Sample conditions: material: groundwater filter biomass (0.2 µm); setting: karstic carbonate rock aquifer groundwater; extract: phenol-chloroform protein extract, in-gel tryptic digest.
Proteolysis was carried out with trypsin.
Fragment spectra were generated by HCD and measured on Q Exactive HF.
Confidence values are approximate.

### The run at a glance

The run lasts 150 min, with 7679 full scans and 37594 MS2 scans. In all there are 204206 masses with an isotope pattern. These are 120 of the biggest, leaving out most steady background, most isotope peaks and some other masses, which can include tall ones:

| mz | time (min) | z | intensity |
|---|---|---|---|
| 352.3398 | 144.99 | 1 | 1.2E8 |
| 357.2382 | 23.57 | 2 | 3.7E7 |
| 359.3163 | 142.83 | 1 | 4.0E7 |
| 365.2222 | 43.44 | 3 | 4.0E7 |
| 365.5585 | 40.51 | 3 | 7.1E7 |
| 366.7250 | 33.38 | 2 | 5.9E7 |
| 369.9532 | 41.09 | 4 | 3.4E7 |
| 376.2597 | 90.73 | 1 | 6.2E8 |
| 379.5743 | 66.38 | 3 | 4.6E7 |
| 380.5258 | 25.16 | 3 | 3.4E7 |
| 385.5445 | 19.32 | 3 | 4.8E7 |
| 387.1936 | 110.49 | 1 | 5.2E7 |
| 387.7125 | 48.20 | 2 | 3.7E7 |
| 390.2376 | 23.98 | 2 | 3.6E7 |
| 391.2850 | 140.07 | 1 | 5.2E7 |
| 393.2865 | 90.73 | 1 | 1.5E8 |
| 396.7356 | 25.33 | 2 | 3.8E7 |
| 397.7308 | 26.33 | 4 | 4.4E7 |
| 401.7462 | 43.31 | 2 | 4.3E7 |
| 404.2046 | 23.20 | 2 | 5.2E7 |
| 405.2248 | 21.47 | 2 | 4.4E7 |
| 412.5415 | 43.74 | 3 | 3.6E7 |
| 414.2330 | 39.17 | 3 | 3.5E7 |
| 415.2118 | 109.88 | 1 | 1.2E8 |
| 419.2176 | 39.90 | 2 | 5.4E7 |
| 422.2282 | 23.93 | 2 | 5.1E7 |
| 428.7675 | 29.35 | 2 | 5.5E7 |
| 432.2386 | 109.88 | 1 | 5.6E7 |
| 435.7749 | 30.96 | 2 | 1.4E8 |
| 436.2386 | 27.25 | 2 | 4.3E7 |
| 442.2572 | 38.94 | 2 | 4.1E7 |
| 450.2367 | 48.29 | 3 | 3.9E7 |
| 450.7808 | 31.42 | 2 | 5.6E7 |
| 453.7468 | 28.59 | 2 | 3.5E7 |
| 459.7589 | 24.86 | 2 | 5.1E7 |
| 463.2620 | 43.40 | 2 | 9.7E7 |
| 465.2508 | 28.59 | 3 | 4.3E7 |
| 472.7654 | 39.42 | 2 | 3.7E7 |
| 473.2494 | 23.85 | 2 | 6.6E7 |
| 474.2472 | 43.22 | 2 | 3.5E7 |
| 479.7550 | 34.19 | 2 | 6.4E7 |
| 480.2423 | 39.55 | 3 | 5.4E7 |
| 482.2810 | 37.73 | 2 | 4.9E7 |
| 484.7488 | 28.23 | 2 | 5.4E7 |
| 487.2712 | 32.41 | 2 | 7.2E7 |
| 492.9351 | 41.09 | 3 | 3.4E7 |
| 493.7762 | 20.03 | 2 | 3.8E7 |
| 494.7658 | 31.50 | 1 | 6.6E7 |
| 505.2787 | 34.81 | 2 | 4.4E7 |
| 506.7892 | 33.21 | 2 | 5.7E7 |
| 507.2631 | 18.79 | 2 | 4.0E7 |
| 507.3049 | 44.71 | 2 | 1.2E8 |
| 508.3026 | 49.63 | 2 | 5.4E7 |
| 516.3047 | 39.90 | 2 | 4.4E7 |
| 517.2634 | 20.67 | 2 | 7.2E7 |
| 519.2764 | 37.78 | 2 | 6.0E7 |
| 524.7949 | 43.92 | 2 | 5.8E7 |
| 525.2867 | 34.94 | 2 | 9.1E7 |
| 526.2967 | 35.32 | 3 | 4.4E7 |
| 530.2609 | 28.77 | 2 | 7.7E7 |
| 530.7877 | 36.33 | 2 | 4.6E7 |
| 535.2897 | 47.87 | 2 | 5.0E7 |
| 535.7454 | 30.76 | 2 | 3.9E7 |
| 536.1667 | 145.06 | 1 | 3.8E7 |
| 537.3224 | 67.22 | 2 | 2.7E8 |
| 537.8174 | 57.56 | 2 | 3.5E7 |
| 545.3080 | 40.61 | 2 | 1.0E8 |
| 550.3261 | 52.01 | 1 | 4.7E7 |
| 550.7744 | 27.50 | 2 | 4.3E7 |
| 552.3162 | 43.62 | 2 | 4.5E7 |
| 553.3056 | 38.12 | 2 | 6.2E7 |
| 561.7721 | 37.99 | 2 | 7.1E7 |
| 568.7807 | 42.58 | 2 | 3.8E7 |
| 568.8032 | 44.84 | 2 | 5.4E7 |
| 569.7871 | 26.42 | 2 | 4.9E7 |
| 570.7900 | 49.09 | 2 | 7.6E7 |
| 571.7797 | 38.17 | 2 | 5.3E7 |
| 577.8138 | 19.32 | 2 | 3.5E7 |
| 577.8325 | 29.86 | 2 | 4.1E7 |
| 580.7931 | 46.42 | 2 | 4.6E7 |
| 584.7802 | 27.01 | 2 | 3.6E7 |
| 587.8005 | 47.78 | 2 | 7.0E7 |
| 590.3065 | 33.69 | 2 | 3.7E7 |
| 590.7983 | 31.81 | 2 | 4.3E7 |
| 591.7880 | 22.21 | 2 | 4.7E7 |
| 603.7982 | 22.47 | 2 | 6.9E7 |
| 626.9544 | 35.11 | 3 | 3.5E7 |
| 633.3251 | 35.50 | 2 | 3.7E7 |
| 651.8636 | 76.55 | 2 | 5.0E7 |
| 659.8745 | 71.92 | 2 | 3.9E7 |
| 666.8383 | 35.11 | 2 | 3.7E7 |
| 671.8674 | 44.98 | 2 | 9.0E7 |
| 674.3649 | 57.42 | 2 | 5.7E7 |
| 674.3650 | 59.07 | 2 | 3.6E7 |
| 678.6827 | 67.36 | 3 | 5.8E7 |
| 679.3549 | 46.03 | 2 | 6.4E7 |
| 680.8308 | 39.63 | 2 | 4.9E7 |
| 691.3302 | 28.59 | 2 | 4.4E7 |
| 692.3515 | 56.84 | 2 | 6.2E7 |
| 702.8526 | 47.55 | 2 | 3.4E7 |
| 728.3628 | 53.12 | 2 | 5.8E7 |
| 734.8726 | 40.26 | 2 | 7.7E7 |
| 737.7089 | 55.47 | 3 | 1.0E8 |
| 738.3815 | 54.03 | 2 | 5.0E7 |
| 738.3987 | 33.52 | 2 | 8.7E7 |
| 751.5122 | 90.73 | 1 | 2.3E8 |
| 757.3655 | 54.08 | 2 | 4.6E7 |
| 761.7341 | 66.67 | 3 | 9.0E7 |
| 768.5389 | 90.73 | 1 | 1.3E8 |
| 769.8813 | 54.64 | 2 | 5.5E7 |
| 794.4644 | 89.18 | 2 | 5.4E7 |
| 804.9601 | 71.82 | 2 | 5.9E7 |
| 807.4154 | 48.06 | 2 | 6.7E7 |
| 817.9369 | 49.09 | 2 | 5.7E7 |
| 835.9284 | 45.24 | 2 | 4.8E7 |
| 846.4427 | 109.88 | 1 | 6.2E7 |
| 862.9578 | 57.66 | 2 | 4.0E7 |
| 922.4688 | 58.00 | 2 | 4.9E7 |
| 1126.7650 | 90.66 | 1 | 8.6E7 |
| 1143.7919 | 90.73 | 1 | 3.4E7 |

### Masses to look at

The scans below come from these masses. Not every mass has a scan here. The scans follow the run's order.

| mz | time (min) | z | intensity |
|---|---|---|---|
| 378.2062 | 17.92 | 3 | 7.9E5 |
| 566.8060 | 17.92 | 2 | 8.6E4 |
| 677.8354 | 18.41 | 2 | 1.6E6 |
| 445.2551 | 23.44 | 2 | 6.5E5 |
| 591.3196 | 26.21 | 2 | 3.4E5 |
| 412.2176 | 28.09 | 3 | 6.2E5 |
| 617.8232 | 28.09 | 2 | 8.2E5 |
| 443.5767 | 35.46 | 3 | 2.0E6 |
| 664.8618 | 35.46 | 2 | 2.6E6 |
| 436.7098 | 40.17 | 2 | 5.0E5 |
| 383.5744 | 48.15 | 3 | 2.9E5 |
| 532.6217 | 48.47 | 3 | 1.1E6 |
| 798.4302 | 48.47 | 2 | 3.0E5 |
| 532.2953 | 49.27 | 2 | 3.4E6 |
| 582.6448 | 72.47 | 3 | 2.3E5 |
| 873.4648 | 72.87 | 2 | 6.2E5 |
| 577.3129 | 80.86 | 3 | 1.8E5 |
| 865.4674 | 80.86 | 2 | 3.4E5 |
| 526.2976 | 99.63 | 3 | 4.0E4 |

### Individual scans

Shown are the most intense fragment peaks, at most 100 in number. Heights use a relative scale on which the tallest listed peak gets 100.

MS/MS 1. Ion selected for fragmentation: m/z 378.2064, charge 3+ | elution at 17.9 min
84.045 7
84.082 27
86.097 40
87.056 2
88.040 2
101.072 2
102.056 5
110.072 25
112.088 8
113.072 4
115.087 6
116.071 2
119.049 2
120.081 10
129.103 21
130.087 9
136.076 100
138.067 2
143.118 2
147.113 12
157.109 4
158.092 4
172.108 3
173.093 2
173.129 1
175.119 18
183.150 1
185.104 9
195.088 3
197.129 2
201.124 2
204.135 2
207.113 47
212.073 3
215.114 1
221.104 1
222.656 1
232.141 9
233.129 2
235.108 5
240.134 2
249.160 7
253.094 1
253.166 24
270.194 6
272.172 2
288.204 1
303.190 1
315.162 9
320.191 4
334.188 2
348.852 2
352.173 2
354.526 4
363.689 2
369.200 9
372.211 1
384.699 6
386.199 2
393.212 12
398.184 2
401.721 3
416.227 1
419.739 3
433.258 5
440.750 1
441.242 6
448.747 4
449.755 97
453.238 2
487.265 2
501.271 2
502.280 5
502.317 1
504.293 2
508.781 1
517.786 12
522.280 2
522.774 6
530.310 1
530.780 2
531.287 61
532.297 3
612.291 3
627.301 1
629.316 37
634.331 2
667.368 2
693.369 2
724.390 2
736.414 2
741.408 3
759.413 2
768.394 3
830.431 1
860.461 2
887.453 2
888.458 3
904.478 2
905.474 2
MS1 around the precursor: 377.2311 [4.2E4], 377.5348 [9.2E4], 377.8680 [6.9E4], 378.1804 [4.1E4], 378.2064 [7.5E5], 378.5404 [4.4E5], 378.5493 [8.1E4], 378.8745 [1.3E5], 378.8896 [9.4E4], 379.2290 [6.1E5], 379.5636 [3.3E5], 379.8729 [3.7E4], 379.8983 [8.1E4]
Leading candidate: AYLRPYHGR (99%)
Marked peaks: 175.119 y1 | 232.141 y2 | 369.200 y3 | 185.104 y3 2+ | 629.316 y5 | 315.162 y5 2+ | 393.212 y6 2+ | 449.755 y7 2+ | 531.287 y8 2+ | 354.526 y8 3+ | 235.108 b2 | 504.293 b4 | 157.109 y1-H2O | 158.092 y1-NH3 | 215.114 y2-NH3 | 352.173 y3-NH3 | 612.291 y5-NH3 | 768.394 y6-NH3 | 384.699 y6-NH3 2+ | 441.242 y7-NH3 2+ | 522.774 y8-NH3 2+ | 487.265 b4-NH3 | 207.113 a2 | 195.088 internal-HG | 270.194 internal-LR | 398.184 internal-PYH | 433.258 internal-YLR | 530.310 internal-YLRP | 86.097 Imm-L/I | 110.072 Imm-H | 112.088 Imm-R-NH3 | 136.076 Imm-Y

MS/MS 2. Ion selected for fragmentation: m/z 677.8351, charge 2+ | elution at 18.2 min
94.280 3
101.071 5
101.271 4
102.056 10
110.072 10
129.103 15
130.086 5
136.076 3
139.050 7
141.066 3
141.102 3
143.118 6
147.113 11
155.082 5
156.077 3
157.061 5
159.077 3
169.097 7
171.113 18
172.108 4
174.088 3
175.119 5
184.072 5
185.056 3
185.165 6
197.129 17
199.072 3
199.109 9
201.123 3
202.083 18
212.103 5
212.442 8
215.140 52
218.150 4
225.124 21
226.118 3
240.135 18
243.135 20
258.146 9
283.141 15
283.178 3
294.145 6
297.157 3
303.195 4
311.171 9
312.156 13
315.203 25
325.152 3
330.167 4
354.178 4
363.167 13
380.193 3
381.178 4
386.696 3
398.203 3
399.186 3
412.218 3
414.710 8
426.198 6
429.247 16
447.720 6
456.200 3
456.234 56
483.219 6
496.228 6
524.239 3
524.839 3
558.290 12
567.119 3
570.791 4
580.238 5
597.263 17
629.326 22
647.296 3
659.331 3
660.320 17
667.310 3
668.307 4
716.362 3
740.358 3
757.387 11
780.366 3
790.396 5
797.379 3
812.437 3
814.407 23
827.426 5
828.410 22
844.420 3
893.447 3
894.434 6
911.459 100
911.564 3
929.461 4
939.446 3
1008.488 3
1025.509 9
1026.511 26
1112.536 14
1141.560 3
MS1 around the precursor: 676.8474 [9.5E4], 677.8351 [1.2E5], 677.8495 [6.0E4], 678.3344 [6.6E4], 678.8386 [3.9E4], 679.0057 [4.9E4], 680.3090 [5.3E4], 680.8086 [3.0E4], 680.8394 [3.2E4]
Leading candidate: ELSNPGQAENPAK (99%)
Marked peaks: 147.113 y1 | 218.150 y2 | 315.203 y3 | 429.247 y4 | 558.290 y5 | 629.326 y6 | 757.387 y7 | 814.407 y8 | 911.459 y9 | 456.234 y9 2+ | 1025.509 y10 | 1112.536 y11 | 243.135 b2 | 330.167 b3 | 797.379 b8 | 129.103 y1-H2O | 130.086 y1-NH3 | 201.123 y2-NH3 | 412.218 y4-NH3 | 740.358 y7-NH3 | 893.447 y9-H2O | 894.434 y9-NH3 | 447.720 y9-NH3 2+ | 225.124 b2-H2O | 312.156 b3-H2O | 426.198 b4-H2O | 524.239 b5-NH3 | 102.056 a1 | 215.140 a2 | 141.102 internal-PA-CO | 155.082 internal-PG | 169.097 internal-PA | 174.088 internal-SN-CO | 184.072 internal-SN-H2O | 202.083 internal-SN | 212.103 internal-NP | 283.141 internal-PGQ | 354.178 internal-PGQA | 483.219 internal-PGQAE | 597.263 internal-PGQAEN | 101.071 Imm-Q

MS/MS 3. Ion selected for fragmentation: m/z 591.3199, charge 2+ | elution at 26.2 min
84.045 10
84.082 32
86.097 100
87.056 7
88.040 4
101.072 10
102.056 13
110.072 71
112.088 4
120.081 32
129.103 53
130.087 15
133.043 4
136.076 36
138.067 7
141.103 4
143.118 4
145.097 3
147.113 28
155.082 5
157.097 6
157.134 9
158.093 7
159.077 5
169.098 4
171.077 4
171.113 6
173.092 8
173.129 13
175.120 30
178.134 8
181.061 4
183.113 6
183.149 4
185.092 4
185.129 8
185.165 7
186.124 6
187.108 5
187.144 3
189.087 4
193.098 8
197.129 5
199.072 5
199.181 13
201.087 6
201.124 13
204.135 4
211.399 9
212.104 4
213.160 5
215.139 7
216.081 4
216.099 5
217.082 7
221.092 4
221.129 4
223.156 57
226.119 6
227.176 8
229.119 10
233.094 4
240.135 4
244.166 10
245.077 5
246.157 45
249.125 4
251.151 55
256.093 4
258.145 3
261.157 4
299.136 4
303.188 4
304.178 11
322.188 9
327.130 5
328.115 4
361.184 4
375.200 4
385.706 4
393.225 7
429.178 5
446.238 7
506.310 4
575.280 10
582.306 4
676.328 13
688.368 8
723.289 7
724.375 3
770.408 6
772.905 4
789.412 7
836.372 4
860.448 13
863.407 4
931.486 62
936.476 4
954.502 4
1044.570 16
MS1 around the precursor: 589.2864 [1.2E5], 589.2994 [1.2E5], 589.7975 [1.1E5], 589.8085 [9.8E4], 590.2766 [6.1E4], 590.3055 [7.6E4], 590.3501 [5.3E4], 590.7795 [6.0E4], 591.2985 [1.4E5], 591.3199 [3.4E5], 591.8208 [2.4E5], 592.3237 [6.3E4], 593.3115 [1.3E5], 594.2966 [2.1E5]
Leading candidate: HLAAISVEDAR (99%)
Marked peaks: 175.120 y1 | 246.157 y2 | 361.184 y3 | 676.328 y6 | 789.412 y7 | 860.448 y8 | 931.486 y9 | 1044.570 y10 | 251.151 b2 | 322.188 b3 | 393.225 b4 | 506.310 b5 | 936.476 b9 | 158.093 y1-NH3 | 304.178 b3-H2O | 223.156 a2 | 157.134 internal-LA-CO | 169.098 internal-SV-H2O | 173.129 internal-IS-CO | 183.113 internal-IS-H2O | 185.129 internal-LA | 187.108 internal-SV | 201.124 internal-IS | 217.082 internal-ED-CO | 229.119 internal-VE | 245.077 internal-ED | 84.045 Imm-E-H2O | 86.097 Imm-L/I | 88.040 Imm-D | 102.056 Imm-E | 110.072 Imm-H | 112.088 Imm-R-NH3

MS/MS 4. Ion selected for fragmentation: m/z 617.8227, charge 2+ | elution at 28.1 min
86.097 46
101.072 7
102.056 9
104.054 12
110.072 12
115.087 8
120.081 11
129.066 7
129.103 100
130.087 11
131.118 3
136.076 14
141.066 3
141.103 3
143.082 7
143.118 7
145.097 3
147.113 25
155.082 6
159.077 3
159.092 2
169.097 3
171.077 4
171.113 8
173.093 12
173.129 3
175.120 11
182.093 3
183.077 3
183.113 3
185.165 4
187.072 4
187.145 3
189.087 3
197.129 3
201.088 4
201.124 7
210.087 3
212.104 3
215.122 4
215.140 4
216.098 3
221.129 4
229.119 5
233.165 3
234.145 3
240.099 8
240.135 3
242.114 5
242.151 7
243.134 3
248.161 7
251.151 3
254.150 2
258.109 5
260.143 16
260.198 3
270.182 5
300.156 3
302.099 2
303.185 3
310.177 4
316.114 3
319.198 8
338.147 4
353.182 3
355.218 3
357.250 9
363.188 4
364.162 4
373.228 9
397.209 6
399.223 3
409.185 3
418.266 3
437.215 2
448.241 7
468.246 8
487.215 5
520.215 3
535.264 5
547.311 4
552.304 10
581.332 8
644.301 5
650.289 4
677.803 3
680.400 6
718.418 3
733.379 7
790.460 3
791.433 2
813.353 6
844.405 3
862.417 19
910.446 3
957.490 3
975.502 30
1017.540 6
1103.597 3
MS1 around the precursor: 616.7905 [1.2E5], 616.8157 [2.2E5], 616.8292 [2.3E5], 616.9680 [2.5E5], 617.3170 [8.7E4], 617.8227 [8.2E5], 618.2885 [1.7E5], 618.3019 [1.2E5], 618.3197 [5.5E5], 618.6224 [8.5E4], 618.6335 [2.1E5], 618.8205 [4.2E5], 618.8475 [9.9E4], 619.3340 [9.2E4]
Leading candidate: MKIEDAVEATK (99%)
Marked peaks: 147.113 y1 | 248.161 y2 | 319.198 y3 | 448.241 y4 | 547.311 y5 | 733.379 y7 | 862.417 y8 | 975.502 y9 | 1103.597 y10 | 552.304 y10 2+ | 260.143 b2 | 373.228 b3 | 129.103 y1-H2O | 130.087 y1-NH3 | 844.405 y8-H2O | 957.490 y9-H2O | 355.218 b3-H2O | 300.156 internal-AVE | 316.114 internal-EDA | 86.097 Imm-L/I | 102.056 Imm-E | 104.054 Imm-M

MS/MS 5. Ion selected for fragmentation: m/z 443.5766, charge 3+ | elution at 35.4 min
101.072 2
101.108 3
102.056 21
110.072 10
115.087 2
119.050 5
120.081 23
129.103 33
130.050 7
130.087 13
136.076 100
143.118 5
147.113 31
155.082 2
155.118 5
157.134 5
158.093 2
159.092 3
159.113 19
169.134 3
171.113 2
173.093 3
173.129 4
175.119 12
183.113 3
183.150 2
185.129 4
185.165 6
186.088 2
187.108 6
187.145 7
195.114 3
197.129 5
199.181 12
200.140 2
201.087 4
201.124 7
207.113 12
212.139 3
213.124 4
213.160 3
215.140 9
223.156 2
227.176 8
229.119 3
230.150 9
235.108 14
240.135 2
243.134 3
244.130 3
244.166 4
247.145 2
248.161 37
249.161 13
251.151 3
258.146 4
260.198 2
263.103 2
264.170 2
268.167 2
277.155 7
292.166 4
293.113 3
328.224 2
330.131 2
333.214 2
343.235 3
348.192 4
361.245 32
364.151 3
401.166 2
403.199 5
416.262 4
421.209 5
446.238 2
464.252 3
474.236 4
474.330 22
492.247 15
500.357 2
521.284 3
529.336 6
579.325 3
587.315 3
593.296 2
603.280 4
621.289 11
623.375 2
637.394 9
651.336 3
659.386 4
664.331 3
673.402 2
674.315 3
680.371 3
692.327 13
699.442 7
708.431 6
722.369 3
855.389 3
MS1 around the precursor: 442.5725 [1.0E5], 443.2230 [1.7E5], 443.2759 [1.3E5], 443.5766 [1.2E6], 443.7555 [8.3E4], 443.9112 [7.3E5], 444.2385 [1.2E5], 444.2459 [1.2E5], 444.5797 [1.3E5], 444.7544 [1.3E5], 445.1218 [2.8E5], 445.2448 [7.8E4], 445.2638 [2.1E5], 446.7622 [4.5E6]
Leading candidate: KYEAEAYILTK (99%)
Marked peaks: 147.113 y1 | 248.161 y2 | 361.245 y3 | 474.330 y4 | 637.394 y5 | 708.431 y6 | 292.166 b2 | 421.209 b3 | 492.247 b4 | 621.289 b5 | 692.327 b6 | 855.389 b7 | 129.103 y1-H2O | 130.087 y1-NH3 | 230.150 y2-H2O | 343.235 y3-H2O | 403.199 b3-H2O | 474.236 b4-H2O | 603.280 b5-H2O | 674.315 b6-H2O | 101.108 a1 | 264.170 a2 | 464.252 a4 | 593.296 a5 | 664.331 a6 | 173.093 internal-EA-CO | 187.145 internal-LT-CO | 197.129 internal-LT-H2O | 199.181 internal-IL-CO | 201.087 internal-EA | 207.113 internal-AY-CO | 215.140 internal-LT | 227.176 internal-IL | 235.108 internal-AY | 249.161 internal-YI-CO | 277.155 internal-YI | 293.113 internal-YE | 328.224 internal-ILT | 330.131 internal-EAE | 348.192 internal-AYI | 364.151 internal-YEA | 401.166 internal-EAEA | 102.056 Imm-E | 136.076 Imm-Y

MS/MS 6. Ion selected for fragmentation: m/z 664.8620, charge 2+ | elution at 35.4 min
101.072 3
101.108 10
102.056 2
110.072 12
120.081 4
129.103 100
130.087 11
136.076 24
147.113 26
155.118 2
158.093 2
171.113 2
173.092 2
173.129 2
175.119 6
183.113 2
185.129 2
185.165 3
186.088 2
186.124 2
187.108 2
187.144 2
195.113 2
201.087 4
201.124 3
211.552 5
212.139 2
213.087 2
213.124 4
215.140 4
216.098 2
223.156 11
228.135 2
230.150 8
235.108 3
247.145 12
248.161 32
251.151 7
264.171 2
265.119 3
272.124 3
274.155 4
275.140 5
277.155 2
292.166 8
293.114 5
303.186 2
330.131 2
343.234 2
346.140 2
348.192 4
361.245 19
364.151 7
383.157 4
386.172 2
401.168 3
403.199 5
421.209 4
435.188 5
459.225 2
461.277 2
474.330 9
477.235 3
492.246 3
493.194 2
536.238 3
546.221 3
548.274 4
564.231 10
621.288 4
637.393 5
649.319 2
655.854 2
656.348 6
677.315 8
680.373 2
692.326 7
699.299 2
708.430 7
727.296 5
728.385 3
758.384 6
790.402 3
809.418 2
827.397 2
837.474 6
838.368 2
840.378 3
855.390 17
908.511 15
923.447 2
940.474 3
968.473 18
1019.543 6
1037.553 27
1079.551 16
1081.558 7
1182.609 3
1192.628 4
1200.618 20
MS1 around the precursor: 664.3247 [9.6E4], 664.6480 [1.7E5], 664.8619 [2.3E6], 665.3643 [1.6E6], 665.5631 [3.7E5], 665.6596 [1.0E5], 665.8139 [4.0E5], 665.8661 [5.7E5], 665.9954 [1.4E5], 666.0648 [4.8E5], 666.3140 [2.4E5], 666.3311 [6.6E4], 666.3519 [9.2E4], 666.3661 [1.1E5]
The same neutral mass as scan 5, at another charge and at about the same time. Shared peaks include scan 5's b6, b7, y1, y2, y3, y4, y5 and y6.
Leading candidate: KYEAEAYILTK (99%)
Marked peaks: 147.113 y1 | 248.161 y2 | 361.245 y3 | 474.330 y4 | 637.393 y5 | 708.430 y6 | 837.474 y7 | 908.511 y8 | 1037.553 y9 | 1200.618 y10 | 292.166 b2 | 421.209 b3 | 492.246 b4 | 621.288 b5 | 692.326 b6 | 855.390 b7 | 968.473 b8 | 1081.558 b9 | 1182.609 b10 | 129.103 y1-H2O | 130.087 y1-NH3 | 230.150 y2-H2O | 343.234 y3-H2O | 1019.543 y9-H2O | 274.155 b2-H2O | 275.140 b2-NH3 | 403.199 b3-H2O | 838.368 b7-NH3 | 101.108 a1 | 264.171 a2 | 827.397 a7 | 940.474 a8 | 655.854 parent-H2O 2+ | 656.348 parent-NH3 2+ | 173.092 internal-EA-CO | 187.144 internal-LT-CO | 201.087 internal-EA | 215.140 internal-LT | 235.108 internal-AY | 265.119 internal-YE-CO | 272.124 internal-AEA | 277.155 internal-YI | 293.114 internal-YE | 330.131 internal-EAE | 346.140 internal-YEA-H2O | 348.192 internal-AYI | 364.151 internal-YEA | 401.168 internal-EAEA | 435.188 internal-AEAY | 461.277 internal-AYIL | 477.235 internal-EAYI | 493.194 internal-YEAE | 102.056 Imm-E | 136.076 Imm-Y

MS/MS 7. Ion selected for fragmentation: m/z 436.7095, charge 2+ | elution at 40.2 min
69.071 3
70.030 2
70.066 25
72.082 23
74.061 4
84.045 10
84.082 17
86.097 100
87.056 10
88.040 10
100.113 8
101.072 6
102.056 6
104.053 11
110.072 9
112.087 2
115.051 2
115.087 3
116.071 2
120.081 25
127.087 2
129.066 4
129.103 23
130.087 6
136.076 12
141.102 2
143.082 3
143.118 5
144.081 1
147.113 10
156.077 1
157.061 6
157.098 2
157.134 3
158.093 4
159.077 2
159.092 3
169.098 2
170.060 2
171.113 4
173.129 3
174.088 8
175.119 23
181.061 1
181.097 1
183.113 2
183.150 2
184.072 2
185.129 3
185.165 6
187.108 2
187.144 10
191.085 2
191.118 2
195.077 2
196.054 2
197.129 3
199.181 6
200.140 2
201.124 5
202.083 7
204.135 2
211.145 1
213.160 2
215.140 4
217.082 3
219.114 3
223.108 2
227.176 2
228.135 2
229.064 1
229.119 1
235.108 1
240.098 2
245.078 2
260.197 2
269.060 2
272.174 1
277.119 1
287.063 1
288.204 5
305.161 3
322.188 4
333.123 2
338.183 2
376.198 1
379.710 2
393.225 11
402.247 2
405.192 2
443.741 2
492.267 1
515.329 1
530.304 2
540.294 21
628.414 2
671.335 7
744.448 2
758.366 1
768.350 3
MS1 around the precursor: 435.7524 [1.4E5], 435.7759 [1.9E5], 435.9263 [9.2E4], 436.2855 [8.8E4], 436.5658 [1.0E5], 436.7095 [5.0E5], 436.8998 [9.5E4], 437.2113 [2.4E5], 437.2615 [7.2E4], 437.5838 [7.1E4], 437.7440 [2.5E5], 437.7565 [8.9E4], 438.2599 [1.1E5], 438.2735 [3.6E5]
Leading candidate: NSMFAFR (99%)
Marked peaks: 175.119 y1 | 322.188 y2 | 393.225 y3 | 540.294 y4 | 671.335 y5 | 758.366 y6 | 202.083 b2 | 333.123 b3 | 158.093 y1-NH3 | 305.161 y2-NH3 | 376.198 y3-NH3 | 184.072 b2-H2O | 87.056 a1 | 174.088 a2 | 104.053 Imm-M | 112.087 Imm-R-NH3 | 120.081 Imm-F

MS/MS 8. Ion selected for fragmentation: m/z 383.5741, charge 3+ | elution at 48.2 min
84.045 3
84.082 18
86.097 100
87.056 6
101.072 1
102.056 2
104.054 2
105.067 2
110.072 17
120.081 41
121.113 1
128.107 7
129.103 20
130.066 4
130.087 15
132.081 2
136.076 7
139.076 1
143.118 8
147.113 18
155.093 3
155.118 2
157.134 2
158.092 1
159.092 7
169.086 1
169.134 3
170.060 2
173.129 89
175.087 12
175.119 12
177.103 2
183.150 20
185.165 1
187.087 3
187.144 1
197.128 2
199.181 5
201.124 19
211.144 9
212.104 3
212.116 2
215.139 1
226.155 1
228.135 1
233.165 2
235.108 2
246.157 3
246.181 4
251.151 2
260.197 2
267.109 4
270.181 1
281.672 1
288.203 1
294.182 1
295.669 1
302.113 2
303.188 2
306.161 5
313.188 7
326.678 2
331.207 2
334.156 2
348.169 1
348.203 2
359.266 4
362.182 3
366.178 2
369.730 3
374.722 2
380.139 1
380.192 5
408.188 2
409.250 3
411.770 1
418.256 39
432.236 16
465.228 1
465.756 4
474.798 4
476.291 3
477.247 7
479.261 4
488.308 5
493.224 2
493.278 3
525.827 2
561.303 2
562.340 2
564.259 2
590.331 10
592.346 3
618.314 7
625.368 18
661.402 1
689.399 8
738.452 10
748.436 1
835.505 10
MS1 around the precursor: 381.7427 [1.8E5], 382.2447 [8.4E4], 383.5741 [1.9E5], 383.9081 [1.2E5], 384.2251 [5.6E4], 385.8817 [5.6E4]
Leading candidate: SIIPLHELVK (99%)
Marked peaks: 147.113 y1 | 246.181 y2 | 359.266 y3 | 488.308 y4 | 625.368 y5 | 313.188 y5 2+ | 738.452 y6 | 369.730 y6 2+ | 835.505 y7 | 418.256 y7 2+ | 474.798 y8 2+ | 201.124 b2 | 661.402 b6 | 331.207 b6 2+ | 129.103 y1-H2O | 130.087 y1-NH3 | 409.250 y7-H2O 2+ | 173.129 a2 | 183.150 internal-IP-CO | 211.144 internal-IP | 251.151 internal-LH | 267.109 internal-HE | 348.203 internal-PLH | 362.182 internal-LHE-H2O | 380.192 internal-LHE | 477.247 internal-PLHE | 479.261 internal-HELV | 493.278 internal-LHEL | 590.331 internal-PLHEL | 689.399 internal-PLHELV | 84.045 Imm-E-H2O | 84.082 Imm-K-NH3 | 86.097 Imm-L/I | 102.056 Imm-E | 110.072 Imm-H

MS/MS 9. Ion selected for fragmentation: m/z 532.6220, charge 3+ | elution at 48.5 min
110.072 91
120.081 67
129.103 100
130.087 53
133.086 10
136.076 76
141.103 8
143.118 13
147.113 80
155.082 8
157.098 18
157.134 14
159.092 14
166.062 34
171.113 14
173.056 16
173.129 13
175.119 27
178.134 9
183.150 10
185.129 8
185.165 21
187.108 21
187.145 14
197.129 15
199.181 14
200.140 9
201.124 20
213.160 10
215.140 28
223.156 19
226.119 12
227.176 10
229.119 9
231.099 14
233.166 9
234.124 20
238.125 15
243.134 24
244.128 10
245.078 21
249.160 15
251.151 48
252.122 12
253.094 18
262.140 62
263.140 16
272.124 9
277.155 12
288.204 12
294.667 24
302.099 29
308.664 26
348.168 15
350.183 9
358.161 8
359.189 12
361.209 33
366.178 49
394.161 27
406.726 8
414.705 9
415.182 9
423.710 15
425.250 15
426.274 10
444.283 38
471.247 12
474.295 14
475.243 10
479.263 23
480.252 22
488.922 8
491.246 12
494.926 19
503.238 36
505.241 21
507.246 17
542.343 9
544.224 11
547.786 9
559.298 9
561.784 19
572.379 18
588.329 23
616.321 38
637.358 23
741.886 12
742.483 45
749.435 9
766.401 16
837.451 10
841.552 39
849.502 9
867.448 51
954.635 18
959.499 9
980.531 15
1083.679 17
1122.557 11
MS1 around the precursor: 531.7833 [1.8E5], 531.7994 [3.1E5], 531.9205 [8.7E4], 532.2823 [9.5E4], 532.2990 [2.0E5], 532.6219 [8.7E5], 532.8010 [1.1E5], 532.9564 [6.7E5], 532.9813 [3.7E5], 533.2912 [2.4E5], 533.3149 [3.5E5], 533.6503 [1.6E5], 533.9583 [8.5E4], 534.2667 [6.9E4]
Leading candidate: IHDLHITEYLVDK (99%)
Marked peaks: 147.113 y1 | 262.140 y2 | 361.209 y3 | 474.295 y4 | 637.358 y5 | 766.401 y6 | 867.448 y7 | 980.531 y8 | 559.298 y9 2+ | 741.886 y12 2+ | 494.926 y12 3+ | 251.151 b2 | 366.178 b3 | 479.263 b4 | 616.321 b5 | 308.664 b5 2+ | 959.499 b8 | 480.252 b8 2+ | 1122.557 b9 | 561.784 b9 2+ | 129.103 y1-H2O | 130.087 y1-NH3 | 244.128 y2-H2O | 348.168 b3-H2O | 406.726 b7-H2O 2+ | 471.247 b8-H2O 2+ | 223.156 a2 | 588.329 a5 | 394.161 internal-TEY | 503.238 internal-HDLH | 507.246 internal-ITEY | 110.072 Imm-H | 136.076 Imm-Y

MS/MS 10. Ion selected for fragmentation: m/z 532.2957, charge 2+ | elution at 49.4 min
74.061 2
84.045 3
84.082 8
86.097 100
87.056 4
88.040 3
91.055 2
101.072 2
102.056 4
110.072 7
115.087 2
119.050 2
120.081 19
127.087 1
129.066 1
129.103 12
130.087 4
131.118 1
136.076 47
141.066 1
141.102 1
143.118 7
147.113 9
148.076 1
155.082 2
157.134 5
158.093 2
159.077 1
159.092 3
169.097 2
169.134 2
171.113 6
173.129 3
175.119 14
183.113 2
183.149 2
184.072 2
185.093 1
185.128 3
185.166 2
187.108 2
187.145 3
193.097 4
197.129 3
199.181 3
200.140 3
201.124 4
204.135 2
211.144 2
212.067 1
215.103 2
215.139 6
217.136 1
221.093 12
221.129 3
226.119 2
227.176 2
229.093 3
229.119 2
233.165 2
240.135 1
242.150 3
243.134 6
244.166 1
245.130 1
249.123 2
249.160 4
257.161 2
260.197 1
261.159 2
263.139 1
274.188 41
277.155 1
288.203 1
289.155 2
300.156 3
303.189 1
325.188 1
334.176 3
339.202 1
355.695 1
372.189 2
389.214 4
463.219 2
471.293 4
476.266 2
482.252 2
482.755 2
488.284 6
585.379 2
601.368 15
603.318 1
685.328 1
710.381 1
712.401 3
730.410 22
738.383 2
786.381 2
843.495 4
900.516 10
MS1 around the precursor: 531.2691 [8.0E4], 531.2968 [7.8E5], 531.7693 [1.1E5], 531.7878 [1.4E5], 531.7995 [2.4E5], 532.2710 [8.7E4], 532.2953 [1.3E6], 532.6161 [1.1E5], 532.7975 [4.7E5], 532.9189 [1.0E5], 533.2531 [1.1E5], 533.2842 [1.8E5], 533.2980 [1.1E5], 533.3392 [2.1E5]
Leading candidate: YGIELVDVR (99%)
Marked peaks: 175.119 y1 | 274.188 y2 | 389.214 y3 | 488.284 y4 | 601.368 y5 | 730.410 y6 | 843.495 y7 | 900.516 y8 | 221.093 b2 | 334.176 b3 | 463.219 b4 | 158.093 y1-NH3 | 257.161 y2-NH3 | 372.189 y3-NH3 | 712.401 y6-H2O | 193.097 a2 | 143.118 internal-GI-CO | 171.113 internal-GI | 187.108 internal-VD-CO | 215.103 internal-VD | 215.139 internal-IE-CO | 243.134 internal-IE | 300.156 internal-GIE | 84.045 Imm-E-H2O | 86.097 Imm-L/I | 88.040 Imm-D | 102.056 Imm-E | 136.076 Imm-Y

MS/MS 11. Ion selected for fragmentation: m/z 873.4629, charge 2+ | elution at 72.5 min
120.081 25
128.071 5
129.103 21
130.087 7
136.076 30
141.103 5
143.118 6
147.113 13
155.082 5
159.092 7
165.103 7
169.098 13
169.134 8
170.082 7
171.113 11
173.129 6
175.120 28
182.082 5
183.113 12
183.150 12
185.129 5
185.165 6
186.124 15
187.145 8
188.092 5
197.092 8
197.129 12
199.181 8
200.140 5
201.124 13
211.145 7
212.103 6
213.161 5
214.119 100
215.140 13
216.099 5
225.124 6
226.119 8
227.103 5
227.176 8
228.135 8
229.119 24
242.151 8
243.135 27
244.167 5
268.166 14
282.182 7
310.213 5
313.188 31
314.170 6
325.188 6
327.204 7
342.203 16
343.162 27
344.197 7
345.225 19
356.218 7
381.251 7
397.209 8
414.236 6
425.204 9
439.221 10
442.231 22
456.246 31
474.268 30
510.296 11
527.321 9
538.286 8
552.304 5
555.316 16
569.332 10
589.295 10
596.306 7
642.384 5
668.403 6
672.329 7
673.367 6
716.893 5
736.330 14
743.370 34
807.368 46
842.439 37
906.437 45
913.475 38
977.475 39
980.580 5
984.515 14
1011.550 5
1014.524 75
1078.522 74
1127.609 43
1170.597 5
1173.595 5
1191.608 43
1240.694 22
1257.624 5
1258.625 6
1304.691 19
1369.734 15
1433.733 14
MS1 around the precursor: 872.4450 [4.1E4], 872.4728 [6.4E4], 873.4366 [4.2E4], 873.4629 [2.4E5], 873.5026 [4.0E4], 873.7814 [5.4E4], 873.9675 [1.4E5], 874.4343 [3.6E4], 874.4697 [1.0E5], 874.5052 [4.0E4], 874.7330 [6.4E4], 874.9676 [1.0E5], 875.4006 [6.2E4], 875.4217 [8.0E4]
Leading candidate: VNVELLTAVAM[Oxidation]DEGLR (99%)
Marked peaks: 175.120 y1 | 345.225 y3 | 474.268 y4 | 589.295 y5 | 736.330 y6 | 807.368 y7 | 906.437 y8 | 977.475 y9 | 1078.522 y10 | 1191.608 y11 | 596.306 y11 2+ | 1304.691 y12 | 1433.733 y13 | 214.119 b2 | 313.188 b3 | 442.231 b4 | 555.316 b5 | 668.403 b6 | 672.329 y6-CH4SO | 743.370 y7-CH4SO | 842.439 y8-CH4SO | 913.475 y9-CH4SO | 1014.524 y10-CH4SO | 1127.609 y11-CH4SO | 1173.595 y11-H2O | 1240.694 y12-CH4SO | 1369.734 y13-CH4SO | 197.092 b2-NH3 | 425.204 b4-NH3 | 538.286 b5-NH3 | 186.124 a2 | 414.236 a4 | 527.321 a5 | 242.151 internal-AVA | 342.203 internal-VEL | 343.162 internal-NVE | 356.218 internal-ELL | 456.246 internal-NVEL

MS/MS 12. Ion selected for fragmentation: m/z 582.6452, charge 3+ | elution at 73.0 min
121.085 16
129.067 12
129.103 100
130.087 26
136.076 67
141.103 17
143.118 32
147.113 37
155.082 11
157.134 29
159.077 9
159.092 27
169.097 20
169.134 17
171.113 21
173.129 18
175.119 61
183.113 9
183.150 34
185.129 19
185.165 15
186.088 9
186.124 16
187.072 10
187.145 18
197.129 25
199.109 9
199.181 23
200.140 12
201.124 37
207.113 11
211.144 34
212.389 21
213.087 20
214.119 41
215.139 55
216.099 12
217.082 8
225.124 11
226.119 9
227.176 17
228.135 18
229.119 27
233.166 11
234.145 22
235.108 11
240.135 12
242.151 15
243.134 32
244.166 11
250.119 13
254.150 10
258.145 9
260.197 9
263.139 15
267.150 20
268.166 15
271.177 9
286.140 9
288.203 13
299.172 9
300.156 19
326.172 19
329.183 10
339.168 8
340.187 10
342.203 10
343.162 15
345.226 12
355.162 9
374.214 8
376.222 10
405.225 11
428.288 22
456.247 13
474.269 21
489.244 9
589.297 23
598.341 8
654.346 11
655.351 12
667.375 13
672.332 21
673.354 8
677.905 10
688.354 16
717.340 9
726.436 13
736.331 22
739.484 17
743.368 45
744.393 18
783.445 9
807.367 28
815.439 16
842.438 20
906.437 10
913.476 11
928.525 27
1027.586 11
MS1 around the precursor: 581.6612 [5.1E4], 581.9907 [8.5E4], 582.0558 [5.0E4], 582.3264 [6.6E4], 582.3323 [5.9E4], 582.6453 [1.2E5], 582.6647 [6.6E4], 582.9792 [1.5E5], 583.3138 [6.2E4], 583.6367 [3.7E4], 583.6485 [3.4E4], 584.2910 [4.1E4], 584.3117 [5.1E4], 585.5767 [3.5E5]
Same neutral mass as scan 11, at another charge and at about the same time. The peaks in common include that scan's b2, y1, y3, y4, y5, y6, y7 and y8.
Leading candidate: VNVELLTAVAM[Oxidation]DEGLR (99%)
Marked peaks: 175.119 y1 | 288.203 y2 | 345.226 y3 | 474.269 y4 | 589.297 y5 | 736.331 y6 | 807.367 y7 | 906.437 y8 | 489.244 y9 2+ | 214.119 b2 | 271.177 y2-NH3 | 672.332 y6-CH4SO | 743.368 y7-CH4SO | 842.438 y8-CH4SO | 913.476 y9-CH4SO | 186.124 a2

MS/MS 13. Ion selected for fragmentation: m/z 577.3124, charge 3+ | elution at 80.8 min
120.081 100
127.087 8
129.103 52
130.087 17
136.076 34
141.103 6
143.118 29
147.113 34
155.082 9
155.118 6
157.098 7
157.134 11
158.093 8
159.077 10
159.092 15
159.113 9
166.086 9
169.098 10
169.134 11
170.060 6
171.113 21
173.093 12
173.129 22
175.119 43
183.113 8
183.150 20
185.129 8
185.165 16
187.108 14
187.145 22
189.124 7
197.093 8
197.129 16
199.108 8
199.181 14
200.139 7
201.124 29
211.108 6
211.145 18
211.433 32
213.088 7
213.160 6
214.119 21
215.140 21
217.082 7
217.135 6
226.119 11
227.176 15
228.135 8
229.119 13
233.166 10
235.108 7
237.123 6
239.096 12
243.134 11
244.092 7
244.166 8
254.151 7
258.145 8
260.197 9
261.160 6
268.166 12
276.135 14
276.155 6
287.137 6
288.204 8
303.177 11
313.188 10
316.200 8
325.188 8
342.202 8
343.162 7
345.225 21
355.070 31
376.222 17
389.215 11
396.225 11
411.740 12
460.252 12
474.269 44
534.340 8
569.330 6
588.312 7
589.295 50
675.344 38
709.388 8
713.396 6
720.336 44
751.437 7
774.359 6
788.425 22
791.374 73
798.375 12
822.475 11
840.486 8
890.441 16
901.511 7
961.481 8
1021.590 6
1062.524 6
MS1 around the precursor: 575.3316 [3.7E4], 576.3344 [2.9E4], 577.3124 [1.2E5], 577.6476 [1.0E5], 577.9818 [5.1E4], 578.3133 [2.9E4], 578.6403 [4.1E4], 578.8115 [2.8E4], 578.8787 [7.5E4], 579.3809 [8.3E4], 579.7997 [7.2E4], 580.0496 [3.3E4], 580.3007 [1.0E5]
Compared with scan 11, this peptide measures about 16.00 Da lighter. Recurring here: that scan's b2, b3, y1, y3, y4 and y5. Moved by the same mass: that scan's y6 to 720.336, y7 to 791.374, y8 to 890.441, y9 to 961.481, y10 to 1062.524.
Leading candidate: VNVELLTAVAMDEGLR (99%)
Marked peaks: 175.119 y1 | 288.204 y2 | 345.225 y3 | 474.269 y4 | 589.295 y5 | 720.336 y6 | 791.374 y7 | 890.441 y8 | 961.481 y9 | 1062.524 y10 | 588.312 y11 2+ | 214.119 b2 | 313.188 b3 | 840.486 b8 | 158.093 y1-NH3 | 197.093 b2-NH3 | 751.437 b7-H2O | 822.475 b8-H2O | 342.202 internal-VEL | 343.162 internal-NVE

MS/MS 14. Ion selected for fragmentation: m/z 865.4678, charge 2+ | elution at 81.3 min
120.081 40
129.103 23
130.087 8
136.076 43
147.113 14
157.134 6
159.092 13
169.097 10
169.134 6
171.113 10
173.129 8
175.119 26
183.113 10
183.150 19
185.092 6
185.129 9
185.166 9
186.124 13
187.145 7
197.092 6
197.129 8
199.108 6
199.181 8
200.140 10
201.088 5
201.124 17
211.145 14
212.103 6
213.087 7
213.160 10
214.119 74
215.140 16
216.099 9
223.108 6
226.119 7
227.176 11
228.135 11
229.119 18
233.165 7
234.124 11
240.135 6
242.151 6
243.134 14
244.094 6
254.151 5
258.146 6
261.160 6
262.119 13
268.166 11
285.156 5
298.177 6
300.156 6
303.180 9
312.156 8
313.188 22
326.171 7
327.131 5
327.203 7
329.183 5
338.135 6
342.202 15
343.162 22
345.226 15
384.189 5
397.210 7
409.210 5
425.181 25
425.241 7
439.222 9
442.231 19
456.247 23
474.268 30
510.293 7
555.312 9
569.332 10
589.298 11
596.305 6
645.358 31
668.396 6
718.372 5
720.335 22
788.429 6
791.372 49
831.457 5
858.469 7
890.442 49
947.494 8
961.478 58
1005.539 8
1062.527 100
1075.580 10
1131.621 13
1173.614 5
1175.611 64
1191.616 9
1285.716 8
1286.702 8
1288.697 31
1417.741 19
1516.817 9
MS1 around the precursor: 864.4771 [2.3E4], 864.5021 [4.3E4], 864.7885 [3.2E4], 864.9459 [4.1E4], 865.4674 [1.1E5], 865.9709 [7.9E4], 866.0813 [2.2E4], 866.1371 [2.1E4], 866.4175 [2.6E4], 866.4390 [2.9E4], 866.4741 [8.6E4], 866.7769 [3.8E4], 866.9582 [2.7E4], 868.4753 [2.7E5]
Same neutral mass as scan 13, in a different charge state and at about the same time. The peaks in common include that scan's y3, y4, y5, y6, y7, y8, y9 and y10.
Leading candidate: VNVELLTAVAMDEGLR (99%)
Marked peaks: 175.119 y1 | 345.226 y3 | 474.268 y4 | 589.298 y5 | 720.335 y6 | 791.372 y7 | 890.442 y8 | 961.478 y9 | 1062.527 y10 | 1175.611 y11 | 1288.697 y12 | 1417.741 y13 | 1516.817 y14 | 214.119 b2 | 313.188 b3 | 442.231 b4 | 555.312 b5 | 668.396 b6 | 197.092 b2-NH3 | 186.124 a2 | 171.113 internal-AV | 187.145 internal-LT-CO | 197.129 internal-LT-H2O | 199.181 internal-LL-CO | 201.124 internal-VE-CO | 215.140 internal-LT | 227.176 internal-LL | 229.119 internal-VE | 242.151 internal-AVA | 243.134 internal-EL | 300.156 internal-EGL | 342.202 internal-VEL | 343.162 internal-NVE | 456.247 internal-NVEL

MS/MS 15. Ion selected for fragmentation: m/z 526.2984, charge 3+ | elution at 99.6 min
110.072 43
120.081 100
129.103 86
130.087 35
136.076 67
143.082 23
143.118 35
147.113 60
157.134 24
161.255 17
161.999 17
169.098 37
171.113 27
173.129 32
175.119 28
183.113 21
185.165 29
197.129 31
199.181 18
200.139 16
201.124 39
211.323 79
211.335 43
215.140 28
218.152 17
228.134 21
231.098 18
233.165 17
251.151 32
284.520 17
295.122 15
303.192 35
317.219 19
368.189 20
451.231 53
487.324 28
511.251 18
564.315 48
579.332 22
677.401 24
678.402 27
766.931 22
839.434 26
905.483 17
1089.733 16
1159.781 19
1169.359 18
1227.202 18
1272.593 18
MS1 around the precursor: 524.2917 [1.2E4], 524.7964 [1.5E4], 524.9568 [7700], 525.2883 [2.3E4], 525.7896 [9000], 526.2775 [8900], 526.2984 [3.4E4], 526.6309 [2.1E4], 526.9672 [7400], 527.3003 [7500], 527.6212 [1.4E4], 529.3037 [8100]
Leading candidate: no peptide assigned

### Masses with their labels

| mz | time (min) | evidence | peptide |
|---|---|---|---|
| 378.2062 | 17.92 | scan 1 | AYLRPYHGR |
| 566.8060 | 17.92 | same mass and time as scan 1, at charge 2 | AYLRPYHGR |
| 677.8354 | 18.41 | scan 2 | ELSNPGQAENPAK |
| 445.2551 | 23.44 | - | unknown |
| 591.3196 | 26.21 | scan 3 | HLAAISVEDAR |
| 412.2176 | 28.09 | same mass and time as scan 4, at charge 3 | MKIEDAVEATK |
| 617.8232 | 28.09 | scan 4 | MKIEDAVEATK |
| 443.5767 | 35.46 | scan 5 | KYEAEAYILTK |
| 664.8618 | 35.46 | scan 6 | KYEAEAYILTK |
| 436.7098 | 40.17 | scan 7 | NSMFAFR |
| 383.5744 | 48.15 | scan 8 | SIIPLHELVK |
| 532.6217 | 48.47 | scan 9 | IHDLHITEYLVDK |
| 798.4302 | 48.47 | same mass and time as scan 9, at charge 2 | IHDLHITEYLVDK |
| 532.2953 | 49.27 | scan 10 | YGIELVDVR |
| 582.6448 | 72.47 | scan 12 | VNVELLTAVAM[Oxidation]DEGLR |
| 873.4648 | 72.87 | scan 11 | VNVELLTAVAM[Oxidation]DEGLR |
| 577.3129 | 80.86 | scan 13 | VNVELLTAVAMDEGLR |
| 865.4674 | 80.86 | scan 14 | VNVELLTAVAMDEGLR |
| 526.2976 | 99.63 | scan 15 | unknown |